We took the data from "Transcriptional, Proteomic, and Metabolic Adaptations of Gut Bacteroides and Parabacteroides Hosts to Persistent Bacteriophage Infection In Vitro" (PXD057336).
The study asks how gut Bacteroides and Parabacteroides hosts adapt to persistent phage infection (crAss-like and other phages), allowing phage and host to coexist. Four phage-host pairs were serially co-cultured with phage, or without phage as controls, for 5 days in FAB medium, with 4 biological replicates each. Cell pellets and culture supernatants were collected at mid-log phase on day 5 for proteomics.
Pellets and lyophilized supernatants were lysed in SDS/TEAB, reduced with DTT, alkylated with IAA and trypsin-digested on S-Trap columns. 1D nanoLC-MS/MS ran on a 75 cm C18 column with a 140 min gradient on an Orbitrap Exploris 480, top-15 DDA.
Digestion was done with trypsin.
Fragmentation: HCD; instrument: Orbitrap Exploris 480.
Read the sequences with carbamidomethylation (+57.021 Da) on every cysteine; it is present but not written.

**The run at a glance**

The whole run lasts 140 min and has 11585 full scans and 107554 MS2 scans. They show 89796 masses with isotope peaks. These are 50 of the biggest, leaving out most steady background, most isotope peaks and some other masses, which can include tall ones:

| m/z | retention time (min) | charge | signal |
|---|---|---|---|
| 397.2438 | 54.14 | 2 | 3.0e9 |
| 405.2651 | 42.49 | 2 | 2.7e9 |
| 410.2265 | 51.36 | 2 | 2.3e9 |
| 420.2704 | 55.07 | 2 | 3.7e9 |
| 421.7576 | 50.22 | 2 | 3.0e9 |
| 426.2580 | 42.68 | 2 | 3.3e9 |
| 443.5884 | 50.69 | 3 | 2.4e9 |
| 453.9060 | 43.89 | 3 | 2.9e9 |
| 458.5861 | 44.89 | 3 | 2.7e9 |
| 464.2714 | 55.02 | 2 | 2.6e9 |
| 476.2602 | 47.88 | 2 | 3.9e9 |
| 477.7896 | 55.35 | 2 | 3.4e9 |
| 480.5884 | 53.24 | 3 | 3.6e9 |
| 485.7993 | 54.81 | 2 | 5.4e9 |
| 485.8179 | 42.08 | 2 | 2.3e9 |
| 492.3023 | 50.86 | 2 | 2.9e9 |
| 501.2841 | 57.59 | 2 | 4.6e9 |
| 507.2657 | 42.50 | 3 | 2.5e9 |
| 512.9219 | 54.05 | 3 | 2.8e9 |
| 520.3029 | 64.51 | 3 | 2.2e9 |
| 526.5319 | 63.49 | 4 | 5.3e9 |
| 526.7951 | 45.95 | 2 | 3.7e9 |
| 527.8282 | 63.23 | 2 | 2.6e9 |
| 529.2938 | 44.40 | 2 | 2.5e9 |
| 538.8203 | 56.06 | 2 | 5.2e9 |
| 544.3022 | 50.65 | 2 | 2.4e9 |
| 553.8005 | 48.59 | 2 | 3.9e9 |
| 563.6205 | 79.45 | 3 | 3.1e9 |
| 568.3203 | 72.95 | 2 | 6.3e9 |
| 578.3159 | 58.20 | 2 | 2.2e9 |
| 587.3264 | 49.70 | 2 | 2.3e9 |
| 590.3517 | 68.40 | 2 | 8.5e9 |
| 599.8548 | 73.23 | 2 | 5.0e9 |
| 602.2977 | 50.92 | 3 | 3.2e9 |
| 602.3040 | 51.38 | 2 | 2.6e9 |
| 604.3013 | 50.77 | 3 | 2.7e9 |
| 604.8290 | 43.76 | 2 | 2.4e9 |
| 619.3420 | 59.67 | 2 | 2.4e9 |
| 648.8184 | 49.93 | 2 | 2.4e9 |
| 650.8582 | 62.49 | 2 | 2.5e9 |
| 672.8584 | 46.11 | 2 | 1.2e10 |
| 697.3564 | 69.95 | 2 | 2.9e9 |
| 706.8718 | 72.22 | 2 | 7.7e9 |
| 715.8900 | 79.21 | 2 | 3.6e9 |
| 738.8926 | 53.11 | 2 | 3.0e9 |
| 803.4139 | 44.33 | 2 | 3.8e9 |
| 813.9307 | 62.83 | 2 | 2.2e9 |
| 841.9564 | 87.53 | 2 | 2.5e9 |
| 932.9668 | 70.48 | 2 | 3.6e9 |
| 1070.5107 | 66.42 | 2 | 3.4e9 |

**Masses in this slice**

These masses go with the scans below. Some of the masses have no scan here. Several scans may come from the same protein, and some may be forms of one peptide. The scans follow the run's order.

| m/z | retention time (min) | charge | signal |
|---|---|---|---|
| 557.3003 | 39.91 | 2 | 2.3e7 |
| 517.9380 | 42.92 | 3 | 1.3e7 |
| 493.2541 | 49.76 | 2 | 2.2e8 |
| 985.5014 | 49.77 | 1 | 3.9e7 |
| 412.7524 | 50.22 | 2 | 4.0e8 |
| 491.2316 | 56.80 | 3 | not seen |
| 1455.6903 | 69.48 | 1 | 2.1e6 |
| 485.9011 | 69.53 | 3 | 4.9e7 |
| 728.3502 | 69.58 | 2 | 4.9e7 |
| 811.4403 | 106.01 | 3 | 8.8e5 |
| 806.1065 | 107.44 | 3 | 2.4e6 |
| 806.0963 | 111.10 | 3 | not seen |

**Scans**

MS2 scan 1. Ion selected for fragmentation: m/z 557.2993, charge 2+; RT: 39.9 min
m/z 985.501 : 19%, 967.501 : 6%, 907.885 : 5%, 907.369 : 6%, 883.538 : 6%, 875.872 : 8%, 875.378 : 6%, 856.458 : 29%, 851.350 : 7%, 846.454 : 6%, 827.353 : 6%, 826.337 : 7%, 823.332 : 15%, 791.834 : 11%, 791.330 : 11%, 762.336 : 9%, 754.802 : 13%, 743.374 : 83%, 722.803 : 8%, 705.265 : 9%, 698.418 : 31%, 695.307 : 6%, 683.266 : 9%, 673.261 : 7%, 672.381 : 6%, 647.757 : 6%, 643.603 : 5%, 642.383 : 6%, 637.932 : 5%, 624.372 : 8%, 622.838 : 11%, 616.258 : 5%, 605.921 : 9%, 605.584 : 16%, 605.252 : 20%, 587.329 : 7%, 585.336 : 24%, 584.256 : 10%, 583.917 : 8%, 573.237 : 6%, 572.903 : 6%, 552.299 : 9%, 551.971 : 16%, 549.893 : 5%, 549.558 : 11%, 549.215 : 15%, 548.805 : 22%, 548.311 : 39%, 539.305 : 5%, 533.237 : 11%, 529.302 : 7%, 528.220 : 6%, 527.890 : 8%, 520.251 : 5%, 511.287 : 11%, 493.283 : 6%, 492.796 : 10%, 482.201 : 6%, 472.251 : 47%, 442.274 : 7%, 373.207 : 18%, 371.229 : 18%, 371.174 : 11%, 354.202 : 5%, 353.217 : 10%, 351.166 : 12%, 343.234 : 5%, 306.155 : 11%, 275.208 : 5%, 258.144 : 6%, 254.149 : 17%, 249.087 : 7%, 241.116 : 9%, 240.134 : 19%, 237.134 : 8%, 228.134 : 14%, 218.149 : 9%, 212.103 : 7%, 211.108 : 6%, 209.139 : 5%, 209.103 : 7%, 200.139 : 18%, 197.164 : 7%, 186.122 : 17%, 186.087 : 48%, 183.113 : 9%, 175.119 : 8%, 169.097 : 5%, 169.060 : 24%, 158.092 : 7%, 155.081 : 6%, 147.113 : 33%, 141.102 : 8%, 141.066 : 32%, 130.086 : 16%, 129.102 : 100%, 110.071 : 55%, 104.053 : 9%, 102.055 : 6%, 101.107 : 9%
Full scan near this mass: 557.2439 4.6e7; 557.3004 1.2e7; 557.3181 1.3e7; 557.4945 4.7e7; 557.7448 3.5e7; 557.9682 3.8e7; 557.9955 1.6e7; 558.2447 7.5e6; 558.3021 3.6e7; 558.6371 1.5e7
Candidates:
  KEIPICPEK: almost certain
Labelled peaks: 101.11 is a1, 102.06 is imm(E), 129.10 is y1-18, 130.09 is y1-17, 147.11 is y1, 240.13 is b2-18, 241.12 is b2-17, 258.14 is b2, 343.23 is a3, 353.22 is b3-18, 354.20 is b3-17, 371.17 is PIC internal, 371.23 is b3, 373.21 is y3, 533.24 is y4, 743.37 is y6, 856.46 is y7, 985.50 is y8

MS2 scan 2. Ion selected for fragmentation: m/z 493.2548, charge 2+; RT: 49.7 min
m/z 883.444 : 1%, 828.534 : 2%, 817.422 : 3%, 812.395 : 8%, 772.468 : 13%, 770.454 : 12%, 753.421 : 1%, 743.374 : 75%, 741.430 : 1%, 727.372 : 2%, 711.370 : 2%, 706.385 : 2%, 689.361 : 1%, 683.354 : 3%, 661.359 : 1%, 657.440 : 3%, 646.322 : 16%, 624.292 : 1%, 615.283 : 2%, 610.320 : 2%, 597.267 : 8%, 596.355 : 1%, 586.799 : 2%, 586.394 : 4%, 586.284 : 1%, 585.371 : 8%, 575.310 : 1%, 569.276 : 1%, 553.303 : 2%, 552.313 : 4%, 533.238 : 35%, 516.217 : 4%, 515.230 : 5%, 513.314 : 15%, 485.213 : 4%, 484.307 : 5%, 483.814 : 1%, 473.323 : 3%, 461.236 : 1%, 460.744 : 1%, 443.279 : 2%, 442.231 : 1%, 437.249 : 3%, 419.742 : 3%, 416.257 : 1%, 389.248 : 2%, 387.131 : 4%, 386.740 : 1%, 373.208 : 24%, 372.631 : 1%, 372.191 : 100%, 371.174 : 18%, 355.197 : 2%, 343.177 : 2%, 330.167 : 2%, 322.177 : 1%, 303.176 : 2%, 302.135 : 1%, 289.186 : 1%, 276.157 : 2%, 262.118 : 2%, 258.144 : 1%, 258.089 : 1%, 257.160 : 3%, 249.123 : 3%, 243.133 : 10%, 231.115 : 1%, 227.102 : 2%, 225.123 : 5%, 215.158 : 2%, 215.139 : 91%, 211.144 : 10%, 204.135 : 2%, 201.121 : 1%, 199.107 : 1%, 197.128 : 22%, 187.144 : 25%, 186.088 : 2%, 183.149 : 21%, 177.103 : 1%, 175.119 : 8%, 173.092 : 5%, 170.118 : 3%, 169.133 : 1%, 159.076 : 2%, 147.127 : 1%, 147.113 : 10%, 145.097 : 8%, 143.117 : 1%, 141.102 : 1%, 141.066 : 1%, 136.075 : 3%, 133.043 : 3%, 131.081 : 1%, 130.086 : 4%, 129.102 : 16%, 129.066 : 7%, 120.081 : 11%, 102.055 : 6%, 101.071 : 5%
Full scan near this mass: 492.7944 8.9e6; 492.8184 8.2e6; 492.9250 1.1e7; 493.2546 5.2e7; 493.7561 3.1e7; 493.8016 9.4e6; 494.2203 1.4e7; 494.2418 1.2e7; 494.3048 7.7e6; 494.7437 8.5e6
Relative to scan 1, the neutral mass is about 128.09 Da lighter. The peaks in common include scan 1's y1, y3, y4 and y6. Moved by the same mass: that scan's b3 to 243.13 (b2 here).
Candidates:
  EIPICPEK: almost certain
Labelled peaks: 102.06 is a1, 129.10 is y1-18, 130.09 is y1-17, 133.04 is imm(C(cam)), 147.11 is y1, 183.15 is IP-28 internal, 199.11 is PE-28 internal, 211.14 is IP internal, 215.14 is a2, 225.12 is b2-18, 227.10 is PE internal, 243.13 is b2, 258.09 is CP internal, 258.14 is y2-18, 276.16 is y2, 322.18 is b3-18, 355.20 is y3-18, 371.17 is PIC internal, 372.19 is y6^2, 373.21 is y3, 387.13 is CPE internal, 515.23 is y4-18, 516.22 is y4-17, 533.24 is y4, 597.27 is PICPE internal, 646.32 is y5, 743.37 is y6
Another precursor seems to contribute: TAEMYLTR/2 at m/z 492.74, with 173.09 is b2, 175.12 is y1, 302.14 is b3, 389.25 is y3, 552.31 is y4, 683.35 is y5, 812.40 is y6

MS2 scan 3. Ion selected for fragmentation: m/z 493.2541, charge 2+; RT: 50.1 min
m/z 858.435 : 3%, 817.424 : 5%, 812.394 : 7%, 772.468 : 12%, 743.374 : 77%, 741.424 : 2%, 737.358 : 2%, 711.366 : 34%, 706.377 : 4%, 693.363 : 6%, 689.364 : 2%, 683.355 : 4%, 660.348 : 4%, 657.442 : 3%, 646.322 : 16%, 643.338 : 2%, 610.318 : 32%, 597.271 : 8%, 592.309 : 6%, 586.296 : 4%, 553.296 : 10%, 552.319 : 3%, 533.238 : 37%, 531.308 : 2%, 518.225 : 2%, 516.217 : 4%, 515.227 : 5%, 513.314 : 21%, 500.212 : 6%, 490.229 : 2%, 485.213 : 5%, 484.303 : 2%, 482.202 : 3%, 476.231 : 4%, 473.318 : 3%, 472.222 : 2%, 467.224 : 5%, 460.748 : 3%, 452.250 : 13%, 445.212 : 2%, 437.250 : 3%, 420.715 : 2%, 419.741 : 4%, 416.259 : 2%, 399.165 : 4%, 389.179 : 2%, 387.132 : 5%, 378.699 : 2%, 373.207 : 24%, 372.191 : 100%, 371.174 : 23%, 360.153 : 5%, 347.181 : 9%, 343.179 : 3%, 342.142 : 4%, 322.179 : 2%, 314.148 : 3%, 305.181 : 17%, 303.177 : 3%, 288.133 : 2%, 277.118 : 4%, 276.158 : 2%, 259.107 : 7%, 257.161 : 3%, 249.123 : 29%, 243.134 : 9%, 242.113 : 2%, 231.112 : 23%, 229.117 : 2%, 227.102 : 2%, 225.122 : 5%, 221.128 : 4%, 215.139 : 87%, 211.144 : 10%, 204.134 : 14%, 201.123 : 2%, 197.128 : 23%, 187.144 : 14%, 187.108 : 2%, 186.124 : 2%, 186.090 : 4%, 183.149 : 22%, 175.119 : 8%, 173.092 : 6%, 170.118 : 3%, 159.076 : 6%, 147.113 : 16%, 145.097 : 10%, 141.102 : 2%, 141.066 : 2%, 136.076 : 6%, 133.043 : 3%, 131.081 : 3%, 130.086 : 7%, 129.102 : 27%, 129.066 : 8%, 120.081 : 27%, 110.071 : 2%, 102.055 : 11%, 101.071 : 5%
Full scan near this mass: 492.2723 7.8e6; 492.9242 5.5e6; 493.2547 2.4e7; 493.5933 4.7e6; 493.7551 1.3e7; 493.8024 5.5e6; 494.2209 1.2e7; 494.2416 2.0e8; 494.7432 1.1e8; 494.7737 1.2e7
Same precursor as scan 2 and at about the same time. Recurring here: that scan's b2, y1, y2, y3, y4, y5, y6 and y6^2.
Candidates:
  EIPICPEK: almost certain
Labelled peaks: 102.06 is a1, 129.10 is y1-18, 130.09 is y1-17, 133.04 is imm(C(cam)), 147.11 is y1, 215.14 is a2, 225.12 is b2-18, 243.13 is b2, 276.16 is y2, 322.18 is b3-18, 371.17 is PIC internal, 372.19 is y6^2, 373.21 is y3, 387.13 is CPE internal, 515.23 is y4-18, 533.24 is y4, 597.27 is PICPE internal, 646.32 is y5, 743.37 is y6
Another precursor seems to contribute: EFTGTFTGK/2 at m/z 494.24, with 204.13 is y2, 277.12 is b2, 305.18 is y3, 452.25 is y4, 553.30 is y5, 610.32 is y6, 711.37 is y7, 858.44 is y8

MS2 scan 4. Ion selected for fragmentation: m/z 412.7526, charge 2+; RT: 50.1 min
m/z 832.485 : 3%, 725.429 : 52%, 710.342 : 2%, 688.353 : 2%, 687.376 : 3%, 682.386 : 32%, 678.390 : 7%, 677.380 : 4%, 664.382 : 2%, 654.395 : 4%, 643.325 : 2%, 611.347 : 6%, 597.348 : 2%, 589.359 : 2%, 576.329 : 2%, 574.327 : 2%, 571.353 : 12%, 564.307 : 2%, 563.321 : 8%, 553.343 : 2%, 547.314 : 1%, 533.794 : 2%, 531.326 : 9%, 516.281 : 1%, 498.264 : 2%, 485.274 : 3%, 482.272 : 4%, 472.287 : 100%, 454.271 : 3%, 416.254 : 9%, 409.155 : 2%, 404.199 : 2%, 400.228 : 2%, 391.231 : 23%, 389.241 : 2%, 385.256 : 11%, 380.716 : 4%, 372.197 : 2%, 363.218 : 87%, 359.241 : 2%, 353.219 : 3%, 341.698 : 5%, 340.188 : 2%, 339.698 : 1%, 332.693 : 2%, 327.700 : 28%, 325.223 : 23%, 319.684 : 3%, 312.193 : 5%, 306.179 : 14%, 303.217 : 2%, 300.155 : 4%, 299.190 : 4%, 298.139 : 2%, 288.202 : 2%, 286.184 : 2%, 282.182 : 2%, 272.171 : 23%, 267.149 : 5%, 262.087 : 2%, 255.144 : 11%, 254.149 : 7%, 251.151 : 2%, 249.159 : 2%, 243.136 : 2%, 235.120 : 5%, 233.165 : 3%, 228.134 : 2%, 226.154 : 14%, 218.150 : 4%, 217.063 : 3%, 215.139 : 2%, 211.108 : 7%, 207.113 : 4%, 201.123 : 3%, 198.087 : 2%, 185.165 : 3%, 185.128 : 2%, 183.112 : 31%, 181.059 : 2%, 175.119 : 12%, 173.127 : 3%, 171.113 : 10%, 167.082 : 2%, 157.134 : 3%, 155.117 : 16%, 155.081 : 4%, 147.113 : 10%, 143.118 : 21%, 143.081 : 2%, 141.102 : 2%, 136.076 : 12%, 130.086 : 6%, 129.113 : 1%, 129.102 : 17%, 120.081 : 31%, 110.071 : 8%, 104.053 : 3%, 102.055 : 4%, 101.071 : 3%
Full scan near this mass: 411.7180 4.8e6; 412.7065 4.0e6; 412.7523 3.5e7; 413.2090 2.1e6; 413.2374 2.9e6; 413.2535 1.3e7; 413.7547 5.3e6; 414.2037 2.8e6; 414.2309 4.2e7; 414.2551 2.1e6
Candidates:
  VATPAIPR: highly likely
Labelled peaks: 129.11 is imm(R), 143.12 is a2, 171.11 is b2, 175.12 is y1, 254.15 is b3-18, 255.14 is y2-17, 272.17 is y2, 282.18 is PAI internal, 327.70 is y6^2, 363.22 is y7^2, 385.26 is y3, 654.40 is y6, 725.43 is y7

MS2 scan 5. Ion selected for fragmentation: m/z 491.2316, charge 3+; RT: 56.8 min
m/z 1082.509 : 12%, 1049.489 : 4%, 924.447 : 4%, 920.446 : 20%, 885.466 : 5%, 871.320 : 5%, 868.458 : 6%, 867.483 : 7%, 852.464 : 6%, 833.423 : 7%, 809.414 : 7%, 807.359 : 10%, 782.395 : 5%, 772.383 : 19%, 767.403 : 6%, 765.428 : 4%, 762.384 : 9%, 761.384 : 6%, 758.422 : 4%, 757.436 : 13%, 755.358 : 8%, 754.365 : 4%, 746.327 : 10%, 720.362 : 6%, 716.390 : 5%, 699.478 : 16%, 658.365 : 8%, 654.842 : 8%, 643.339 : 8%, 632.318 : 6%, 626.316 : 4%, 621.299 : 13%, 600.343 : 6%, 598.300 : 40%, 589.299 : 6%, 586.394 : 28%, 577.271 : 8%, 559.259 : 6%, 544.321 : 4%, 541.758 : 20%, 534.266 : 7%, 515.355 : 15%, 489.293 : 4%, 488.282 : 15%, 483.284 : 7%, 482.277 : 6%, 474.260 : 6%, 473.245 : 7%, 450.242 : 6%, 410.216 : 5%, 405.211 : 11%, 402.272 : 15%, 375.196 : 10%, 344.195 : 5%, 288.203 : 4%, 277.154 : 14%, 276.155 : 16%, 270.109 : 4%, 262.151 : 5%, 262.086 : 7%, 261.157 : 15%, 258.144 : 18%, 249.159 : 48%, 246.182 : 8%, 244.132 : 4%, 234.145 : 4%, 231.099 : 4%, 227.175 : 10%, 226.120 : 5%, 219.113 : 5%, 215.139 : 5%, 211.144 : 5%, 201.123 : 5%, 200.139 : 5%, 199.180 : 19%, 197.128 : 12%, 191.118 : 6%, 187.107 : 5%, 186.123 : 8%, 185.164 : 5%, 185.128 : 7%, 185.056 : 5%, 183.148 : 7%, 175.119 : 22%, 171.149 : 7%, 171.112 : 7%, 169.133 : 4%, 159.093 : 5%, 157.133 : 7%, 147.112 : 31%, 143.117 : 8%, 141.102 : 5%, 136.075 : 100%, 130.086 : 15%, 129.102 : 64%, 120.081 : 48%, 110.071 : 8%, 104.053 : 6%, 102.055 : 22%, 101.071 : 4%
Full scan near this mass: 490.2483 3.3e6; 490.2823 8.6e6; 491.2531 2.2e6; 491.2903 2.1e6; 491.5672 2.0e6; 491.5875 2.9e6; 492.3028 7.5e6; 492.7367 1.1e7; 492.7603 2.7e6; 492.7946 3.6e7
Candidates:
  DNEHLM(ox)DLLNNK: highly likely
Labelled peaks: 102.06 is imm(E), 104.05 is imm(M), 110.07 is imm(H), 129.10 is y1-18, 130.09 is y1-17, 147.11 is y1, 244.13 is y2-17, 261.16 is y2, 375.20 is y3, 488.28 is y4, 716.39 is y6, 871.32 is b7
Another precursor seems to contribute: KTLENGEIALGVVK/3 at m/z 490.95, with 246.18 is y2, 402.27 is y4, 515.36 is y5, 586.39 is y6, 643.34 is b6, 699.48 is y7, 772.38 is b7, 885.47 is b8

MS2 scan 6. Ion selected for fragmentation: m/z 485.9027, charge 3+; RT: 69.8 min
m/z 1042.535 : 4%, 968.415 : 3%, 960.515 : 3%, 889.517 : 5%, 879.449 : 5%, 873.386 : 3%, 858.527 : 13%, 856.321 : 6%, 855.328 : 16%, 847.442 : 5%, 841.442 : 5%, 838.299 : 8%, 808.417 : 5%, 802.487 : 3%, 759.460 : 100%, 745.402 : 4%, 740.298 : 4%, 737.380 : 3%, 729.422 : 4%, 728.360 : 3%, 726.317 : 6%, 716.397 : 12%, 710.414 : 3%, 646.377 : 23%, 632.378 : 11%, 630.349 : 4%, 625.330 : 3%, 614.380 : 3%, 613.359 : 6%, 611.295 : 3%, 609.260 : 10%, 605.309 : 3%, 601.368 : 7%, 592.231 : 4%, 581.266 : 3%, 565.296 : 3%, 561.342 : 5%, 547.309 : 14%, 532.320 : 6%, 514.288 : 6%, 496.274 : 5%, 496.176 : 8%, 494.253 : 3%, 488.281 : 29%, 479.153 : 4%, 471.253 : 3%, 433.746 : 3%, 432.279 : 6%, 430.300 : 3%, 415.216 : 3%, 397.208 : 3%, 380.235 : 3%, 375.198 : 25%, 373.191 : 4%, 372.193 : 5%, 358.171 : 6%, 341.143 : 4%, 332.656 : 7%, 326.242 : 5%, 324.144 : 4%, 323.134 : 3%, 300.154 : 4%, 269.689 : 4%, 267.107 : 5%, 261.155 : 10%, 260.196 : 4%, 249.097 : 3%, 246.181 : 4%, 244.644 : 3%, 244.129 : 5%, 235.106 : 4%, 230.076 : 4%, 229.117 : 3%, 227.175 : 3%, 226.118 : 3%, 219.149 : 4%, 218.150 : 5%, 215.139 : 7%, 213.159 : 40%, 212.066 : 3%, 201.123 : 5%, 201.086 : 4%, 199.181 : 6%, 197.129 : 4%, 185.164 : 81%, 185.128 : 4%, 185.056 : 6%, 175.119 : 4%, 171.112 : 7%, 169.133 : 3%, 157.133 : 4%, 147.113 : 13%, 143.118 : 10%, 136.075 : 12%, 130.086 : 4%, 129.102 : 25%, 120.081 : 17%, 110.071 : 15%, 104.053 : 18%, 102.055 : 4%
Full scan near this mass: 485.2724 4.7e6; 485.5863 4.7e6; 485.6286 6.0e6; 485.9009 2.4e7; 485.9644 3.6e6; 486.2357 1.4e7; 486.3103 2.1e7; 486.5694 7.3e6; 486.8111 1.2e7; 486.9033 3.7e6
Against scan 5, the neutral mass is about 15.99 Da lighter. The peaks in common include that scan's y1, y2, y3, y4 and y6. Moved by the same mass: scan 5's b7 to 855.33.
Candidates:
  DNEHLMDLLNNK: almost certain
Labelled peaks: 102.06 is imm(E), 104.05 is imm(M), 110.07 is imm(H), 129.10 is y1-18, 130.09 is y1-17, 147.11 is y1, 212.07 is b2-18, 230.08 is b2, 244.13 is y2-17, 244.64 is y4^2, 261.16 is y2, 358.17 is y3-17, 375.20 is y3, 415.22 is y7-18^2, 471.25 is y4-17, 479.15 is b4-17, 488.28 is y4, 496.18 is b4, 581.27 is a5, 592.23 is b5-17, 601.37 is y5, 609.26 is b5, 716.40 is y6, 740.30 is b6, 838.30 is b7-17, 847.44 is y7, 855.33 is b7, 960.52 is y8, 968.42 is b8
Another precursor seems to contribute: LVLVDSVVK/2 at m/z 486.31, with 213.16 is b2, 246.18 is y2, 326.24 is b3, 432.28 is y4, 547.31 is y5, 646.38 is y6, 759.46 is y7, 858.53 is y8

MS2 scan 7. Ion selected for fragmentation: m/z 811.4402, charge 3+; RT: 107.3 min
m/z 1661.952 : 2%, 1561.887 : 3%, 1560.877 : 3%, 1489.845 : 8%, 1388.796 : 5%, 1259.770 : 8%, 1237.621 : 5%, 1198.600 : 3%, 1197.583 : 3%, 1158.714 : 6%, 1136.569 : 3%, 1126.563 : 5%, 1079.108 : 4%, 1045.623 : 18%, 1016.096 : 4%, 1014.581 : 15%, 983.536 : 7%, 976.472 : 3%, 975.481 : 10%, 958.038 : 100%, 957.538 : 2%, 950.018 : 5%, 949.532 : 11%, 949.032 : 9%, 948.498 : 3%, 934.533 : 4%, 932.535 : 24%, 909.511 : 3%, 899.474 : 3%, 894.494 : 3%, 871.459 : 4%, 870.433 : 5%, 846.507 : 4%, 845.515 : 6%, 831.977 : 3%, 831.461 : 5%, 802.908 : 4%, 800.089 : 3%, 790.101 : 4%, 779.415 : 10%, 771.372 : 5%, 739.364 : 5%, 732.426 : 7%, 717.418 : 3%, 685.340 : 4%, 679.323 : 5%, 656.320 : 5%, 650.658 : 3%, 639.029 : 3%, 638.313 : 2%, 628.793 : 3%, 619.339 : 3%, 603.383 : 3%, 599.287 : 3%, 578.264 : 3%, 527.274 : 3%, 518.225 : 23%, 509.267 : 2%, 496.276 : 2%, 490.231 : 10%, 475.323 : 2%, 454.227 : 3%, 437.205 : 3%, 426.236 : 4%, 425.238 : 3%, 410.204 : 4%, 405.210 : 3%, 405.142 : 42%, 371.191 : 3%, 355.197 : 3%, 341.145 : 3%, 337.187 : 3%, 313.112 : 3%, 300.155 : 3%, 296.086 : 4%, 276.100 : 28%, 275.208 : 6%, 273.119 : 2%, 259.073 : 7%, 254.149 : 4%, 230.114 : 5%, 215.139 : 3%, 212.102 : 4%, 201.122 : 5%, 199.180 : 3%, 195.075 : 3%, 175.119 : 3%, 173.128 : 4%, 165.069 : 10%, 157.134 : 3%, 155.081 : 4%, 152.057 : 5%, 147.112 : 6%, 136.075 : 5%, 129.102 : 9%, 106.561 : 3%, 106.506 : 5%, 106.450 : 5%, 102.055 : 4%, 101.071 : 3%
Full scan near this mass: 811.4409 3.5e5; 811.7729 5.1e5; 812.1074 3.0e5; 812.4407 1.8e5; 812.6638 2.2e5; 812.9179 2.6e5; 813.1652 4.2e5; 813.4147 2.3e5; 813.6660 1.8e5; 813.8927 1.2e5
Candidates:
  M(ox)QEIPGVTATETLISLEQSIKK: almost certain
Labelled peaks: 101.07 is imm(Q), 102.06 is imm(E), 129.10 is y1-18, 147.11 is y1, 155.08 is PG internal, 173.13 is VT-28 internal, 201.12 is VT internal, 212.10 is b2-64, 215.14 is TL internal, 254.15 is PGV internal, 259.07 is b2-17, 275.21 is y2, 276.10 is b2, 341.15 is b3-64, 355.20 is PGVT internal, 371.19 is QEI internal, 405.14 is b3, 426.24 is PGVTA internal, 454.23 is b4-64, 475.32 is y4, 490.23 is a4, 518.23 is b4, 603.38 is y5, 732.43 is y6, 771.37 is b7, 790.10 is prec-64^3, 831.46 is y15^2, 845.52 is y7, 909.51 is y17^2, 932.54 is y8, 949.03 is y18-18^2, 949.53 is y18-17^2, 958.04 is y18^2, 1014.58 is y19^2, 1045.62 is y9, 1079.11 is y20^2, 1158.71 is y10, 1259.77 is y11, 1388.80 is y12, 1489.85 is y13, 1560.88 is y14, 1561.89 is y14 iso1, 1661.95 is y15

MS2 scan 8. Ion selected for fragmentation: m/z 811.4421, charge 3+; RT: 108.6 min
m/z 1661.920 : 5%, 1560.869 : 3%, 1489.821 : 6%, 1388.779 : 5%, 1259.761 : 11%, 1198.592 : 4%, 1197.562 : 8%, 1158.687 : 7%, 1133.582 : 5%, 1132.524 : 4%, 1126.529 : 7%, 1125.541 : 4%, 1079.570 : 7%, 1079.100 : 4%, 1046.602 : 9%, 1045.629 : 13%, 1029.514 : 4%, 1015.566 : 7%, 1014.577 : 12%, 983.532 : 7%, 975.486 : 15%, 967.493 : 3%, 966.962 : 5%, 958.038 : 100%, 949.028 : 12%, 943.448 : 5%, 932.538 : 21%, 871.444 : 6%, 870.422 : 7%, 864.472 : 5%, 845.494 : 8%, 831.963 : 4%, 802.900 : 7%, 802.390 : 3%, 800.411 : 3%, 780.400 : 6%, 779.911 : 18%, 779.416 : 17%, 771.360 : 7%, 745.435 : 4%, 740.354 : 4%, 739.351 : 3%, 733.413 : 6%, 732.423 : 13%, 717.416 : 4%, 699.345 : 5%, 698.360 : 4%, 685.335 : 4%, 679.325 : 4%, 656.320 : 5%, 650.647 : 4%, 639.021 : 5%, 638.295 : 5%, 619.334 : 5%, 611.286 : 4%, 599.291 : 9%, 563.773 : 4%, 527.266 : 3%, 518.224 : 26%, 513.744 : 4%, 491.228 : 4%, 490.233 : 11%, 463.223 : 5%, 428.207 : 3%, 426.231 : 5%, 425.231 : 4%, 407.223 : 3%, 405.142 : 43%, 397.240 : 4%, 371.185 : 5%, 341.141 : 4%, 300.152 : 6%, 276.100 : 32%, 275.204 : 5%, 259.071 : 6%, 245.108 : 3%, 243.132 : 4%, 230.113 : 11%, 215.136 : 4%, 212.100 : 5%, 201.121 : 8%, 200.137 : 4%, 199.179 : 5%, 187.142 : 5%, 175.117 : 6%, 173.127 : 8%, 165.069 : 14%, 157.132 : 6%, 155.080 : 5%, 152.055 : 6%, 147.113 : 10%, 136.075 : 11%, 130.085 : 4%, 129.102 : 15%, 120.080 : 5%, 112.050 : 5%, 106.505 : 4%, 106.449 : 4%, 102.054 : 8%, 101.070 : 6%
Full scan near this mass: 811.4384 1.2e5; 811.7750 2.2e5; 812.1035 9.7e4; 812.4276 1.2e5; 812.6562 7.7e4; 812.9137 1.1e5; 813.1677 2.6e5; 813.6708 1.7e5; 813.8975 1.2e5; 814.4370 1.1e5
The same precursor as scan 7. Shared peaks include that scan's y11, y12, y13, y14, y15, y18^2, y19^2 and y20^2.
Candidates:
  M(ox)QEIPGVTATETLISLEQSIKK: highly likely
Labelled peaks: 101.07 is imm(Q), 102.05 is imm(E), 129.10 is y1-18, 130.09 is y1-17, 147.11 is y1, 155.08 is PG internal, 173.13 is VT-28 internal, 187.14 is TL-28 internal, 201.12 is VT internal, 212.10 is b2-64, 215.14 is TL internal, 243.13 is EI internal, 259.07 is b2-17, 275.20 is y2, 276.10 is b2, 341.14 is b3-64, 405.14 is b3, 426.23 is PGVTA internal, 490.23 is a4, 518.22 is b4, 732.42 is y6, 745.44 is y13^2, 771.36 is b7, 845.49 is y7, 932.54 is y8, 943.45 is b9, 949.03 is y18-18^2, 958.04 is y18^2, 1014.58 is y19^2, 1045.63 is y9, 1079.10 is y20^2, 1158.69 is y10, 1259.76 is y11, 1388.78 is y12, 1489.82 is y13, 1560.87 is y14, 1661.92 is y15

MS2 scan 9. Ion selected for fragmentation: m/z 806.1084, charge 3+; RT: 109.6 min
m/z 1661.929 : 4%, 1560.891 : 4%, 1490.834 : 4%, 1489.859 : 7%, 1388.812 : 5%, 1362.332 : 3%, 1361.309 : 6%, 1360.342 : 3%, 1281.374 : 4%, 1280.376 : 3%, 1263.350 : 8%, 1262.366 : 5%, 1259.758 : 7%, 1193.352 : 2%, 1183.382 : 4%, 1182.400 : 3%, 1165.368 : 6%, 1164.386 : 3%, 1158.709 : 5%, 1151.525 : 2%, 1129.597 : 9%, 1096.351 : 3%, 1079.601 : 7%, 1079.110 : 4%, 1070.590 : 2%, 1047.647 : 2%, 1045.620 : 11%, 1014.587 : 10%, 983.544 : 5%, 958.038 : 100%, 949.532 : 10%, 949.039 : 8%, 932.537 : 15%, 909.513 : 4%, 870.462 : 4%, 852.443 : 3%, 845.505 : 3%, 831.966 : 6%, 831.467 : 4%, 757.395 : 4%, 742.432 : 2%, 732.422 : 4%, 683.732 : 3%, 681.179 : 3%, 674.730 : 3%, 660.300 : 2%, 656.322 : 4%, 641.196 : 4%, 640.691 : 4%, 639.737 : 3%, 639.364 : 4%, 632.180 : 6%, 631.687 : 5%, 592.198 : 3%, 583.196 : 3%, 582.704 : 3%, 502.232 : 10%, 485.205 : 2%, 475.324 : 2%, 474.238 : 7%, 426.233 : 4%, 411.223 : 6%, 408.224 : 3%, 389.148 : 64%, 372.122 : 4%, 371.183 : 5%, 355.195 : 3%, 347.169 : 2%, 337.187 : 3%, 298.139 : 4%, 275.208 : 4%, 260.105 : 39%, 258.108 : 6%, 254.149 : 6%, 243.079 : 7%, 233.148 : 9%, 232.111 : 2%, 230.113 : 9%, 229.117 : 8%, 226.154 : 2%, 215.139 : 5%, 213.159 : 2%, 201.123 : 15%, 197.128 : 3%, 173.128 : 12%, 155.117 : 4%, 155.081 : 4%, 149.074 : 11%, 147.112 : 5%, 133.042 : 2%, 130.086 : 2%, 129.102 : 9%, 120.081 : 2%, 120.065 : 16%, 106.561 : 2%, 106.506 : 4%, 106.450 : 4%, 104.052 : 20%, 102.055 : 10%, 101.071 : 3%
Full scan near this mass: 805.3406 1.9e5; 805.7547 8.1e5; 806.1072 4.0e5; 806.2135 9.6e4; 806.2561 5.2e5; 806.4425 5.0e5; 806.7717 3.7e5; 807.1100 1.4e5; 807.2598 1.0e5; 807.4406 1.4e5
Compared with scan 7, this peptide measures about 16.00 Da lighter. Recurring here: scan 7's y13, y14, y15, y15^2, y17^2, y18^2, y19^2 and y20^2. Shifted by that mass: scan 7's b2 to 260.11, b3 to 389.15, b4 to 502.23.
Candidates:
  MQEIPGVTATETLISLEQSIKK: almost certain
Labelled peaks: 101.07 is imm(Q), 102.06 is imm(E), 104.05 is imm(M), 129.10 is y1-18, 130.09 is y1-17, 147.11 is y1, 155.08 is PG internal, 173.13 is VT-28 internal, 197.13 is TL-18 internal, 201.12 is VT internal, 215.14 is TL internal, 230.11 is QE-28 internal, 232.11 is a2, 243.08 is b2-17, 254.15 is PGV internal, 258.11 is QE internal, 260.11 is b2, 275.21 is y2, 355.20 is PGVT internal, 372.12 is b3-17, 389.15 is b3, 426.23 is PGVTA internal, 474.24 is a4, 475.32 is y4, 485.21 is b4-17, 502.23 is b4, 732.42 is y6, 831.47 is y15^2, 831.97 is y15^2 iso1, 845.51 is y7, 909.51 is y17^2, 932.54 is y8, 949.04 is y18-18^2, 949.53 is y18-17^2, 958.04 is y18^2, 1014.59 is y19^2, 1045.62 is y9, 1070.59 is y20-17^2, 1079.11 is y20^2, 1158.71 is y10, 1259.76 is y11, 1388.81 is y12, 1489.86 is y13, 1560.89 is y14, 1661.93 is y15

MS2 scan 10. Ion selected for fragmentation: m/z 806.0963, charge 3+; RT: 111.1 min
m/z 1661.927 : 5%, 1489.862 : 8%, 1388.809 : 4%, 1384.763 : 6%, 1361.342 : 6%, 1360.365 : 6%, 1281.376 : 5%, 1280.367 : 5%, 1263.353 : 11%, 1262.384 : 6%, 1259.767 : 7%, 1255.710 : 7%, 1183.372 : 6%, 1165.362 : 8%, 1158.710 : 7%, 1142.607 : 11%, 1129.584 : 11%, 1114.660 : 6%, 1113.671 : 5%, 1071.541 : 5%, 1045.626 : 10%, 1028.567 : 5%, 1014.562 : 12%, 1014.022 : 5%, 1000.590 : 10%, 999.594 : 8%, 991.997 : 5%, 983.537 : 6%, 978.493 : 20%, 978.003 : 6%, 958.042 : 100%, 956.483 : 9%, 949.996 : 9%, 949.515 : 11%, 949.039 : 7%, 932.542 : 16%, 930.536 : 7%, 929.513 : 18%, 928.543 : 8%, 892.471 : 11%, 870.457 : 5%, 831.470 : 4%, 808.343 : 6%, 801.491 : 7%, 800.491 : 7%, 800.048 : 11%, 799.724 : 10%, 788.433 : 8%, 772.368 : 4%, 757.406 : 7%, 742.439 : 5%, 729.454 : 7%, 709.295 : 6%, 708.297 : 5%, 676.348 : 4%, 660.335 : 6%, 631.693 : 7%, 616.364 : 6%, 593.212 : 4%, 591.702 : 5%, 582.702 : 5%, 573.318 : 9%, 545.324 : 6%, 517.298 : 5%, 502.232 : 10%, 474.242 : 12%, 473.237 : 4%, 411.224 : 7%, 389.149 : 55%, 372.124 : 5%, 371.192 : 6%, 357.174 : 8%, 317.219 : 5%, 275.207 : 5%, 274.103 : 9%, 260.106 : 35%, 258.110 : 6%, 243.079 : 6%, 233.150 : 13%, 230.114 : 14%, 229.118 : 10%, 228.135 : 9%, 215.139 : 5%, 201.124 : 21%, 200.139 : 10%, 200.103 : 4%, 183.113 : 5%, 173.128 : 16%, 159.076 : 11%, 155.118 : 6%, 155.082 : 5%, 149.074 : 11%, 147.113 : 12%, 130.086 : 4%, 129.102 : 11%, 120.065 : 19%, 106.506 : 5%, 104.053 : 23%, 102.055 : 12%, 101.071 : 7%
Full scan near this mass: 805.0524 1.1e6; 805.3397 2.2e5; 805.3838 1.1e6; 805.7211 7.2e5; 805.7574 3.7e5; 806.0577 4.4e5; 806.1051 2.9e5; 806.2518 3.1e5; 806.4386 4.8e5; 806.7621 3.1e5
Same precursor as scan 9. Recurring here: scan 9's y9, y10, y11, y12, y13, y15, y15^2 and y18^2.
Candidates:
  MQEIPGVTATETLISLEQSIKK: highly likely
Labelled peaks: 101.07 is imm(Q), 102.06 is imm(E), 104.05 is imm(M), 129.10 is y1-18, 130.09 is y1-17, 147.11 is y1, 243.08 is b2-17, 260.11 is b2, 275.21 is y2, 371.19 is QEI internal, 372.12 is b3-17, 389.15 is b3, 474.24 is a4, 502.23 is b4, 831.47 is y15^2, 932.54 is y8, 949.04 is y18-18^2, 958.04 is y18^2, 1045.63 is y9, 1158.71 is y10, 1259.77 is y11, 1388.81 is y12, 1489.86 is y13, 1661.93 is y15

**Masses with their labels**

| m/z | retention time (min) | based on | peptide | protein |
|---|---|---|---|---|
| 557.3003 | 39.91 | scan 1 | KEIPICPEK | AsnC family transcriptional regulator (A0A139LJE5) |
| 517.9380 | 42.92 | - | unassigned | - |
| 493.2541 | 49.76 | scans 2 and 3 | EIPICPEK | AsnC family transcriptional regulator (A0A139LJE5) |
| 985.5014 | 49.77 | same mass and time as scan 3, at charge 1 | EIPICPEK | AsnC family transcriptional regulator (A0A139LJE5) |
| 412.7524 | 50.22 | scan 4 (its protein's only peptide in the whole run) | VATPAIPR | beta-fructofuranosidase (A0A3E4NQ49) (rests on one peptide) |
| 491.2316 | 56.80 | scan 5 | DNEHLM(ox)DLLNNK | AsnC family transcriptional regulator (A0A139LJE5) |
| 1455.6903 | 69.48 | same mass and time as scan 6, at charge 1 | DNEHLMDLLNNK | AsnC family transcriptional regulator (A0A139LJE5) |
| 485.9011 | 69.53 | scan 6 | DNEHLMDLLNNK | AsnC family transcriptional regulator (A0A139LJE5) |
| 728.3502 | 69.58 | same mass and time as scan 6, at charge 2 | DNEHLMDLLNNK | AsnC family transcriptional regulator (A0A139LJE5) |
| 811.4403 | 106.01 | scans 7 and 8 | M(ox)QEIPGVTATETLISLEQSIKK | AsnC family transcriptional regulator (A0A139LJE5) |
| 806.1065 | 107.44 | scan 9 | MQEIPGVTATETLISLEQSIKK | AsnC family transcriptional regulator (A0A139LJE5) |
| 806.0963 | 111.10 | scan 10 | MQEIPGVTATETLISLEQSIKK | AsnC family transcriptional regulator (A0A139LJE5) |

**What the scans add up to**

- Scans 1, 2, 3, 5, 6, 7, 8, 9 and 10: 4 peptides of AsnC family transcriptional regulator (DW712_13060, A0A139LJE5, Bacteroides intestinalis). These scans cover residues 113-154 of its 154 residues.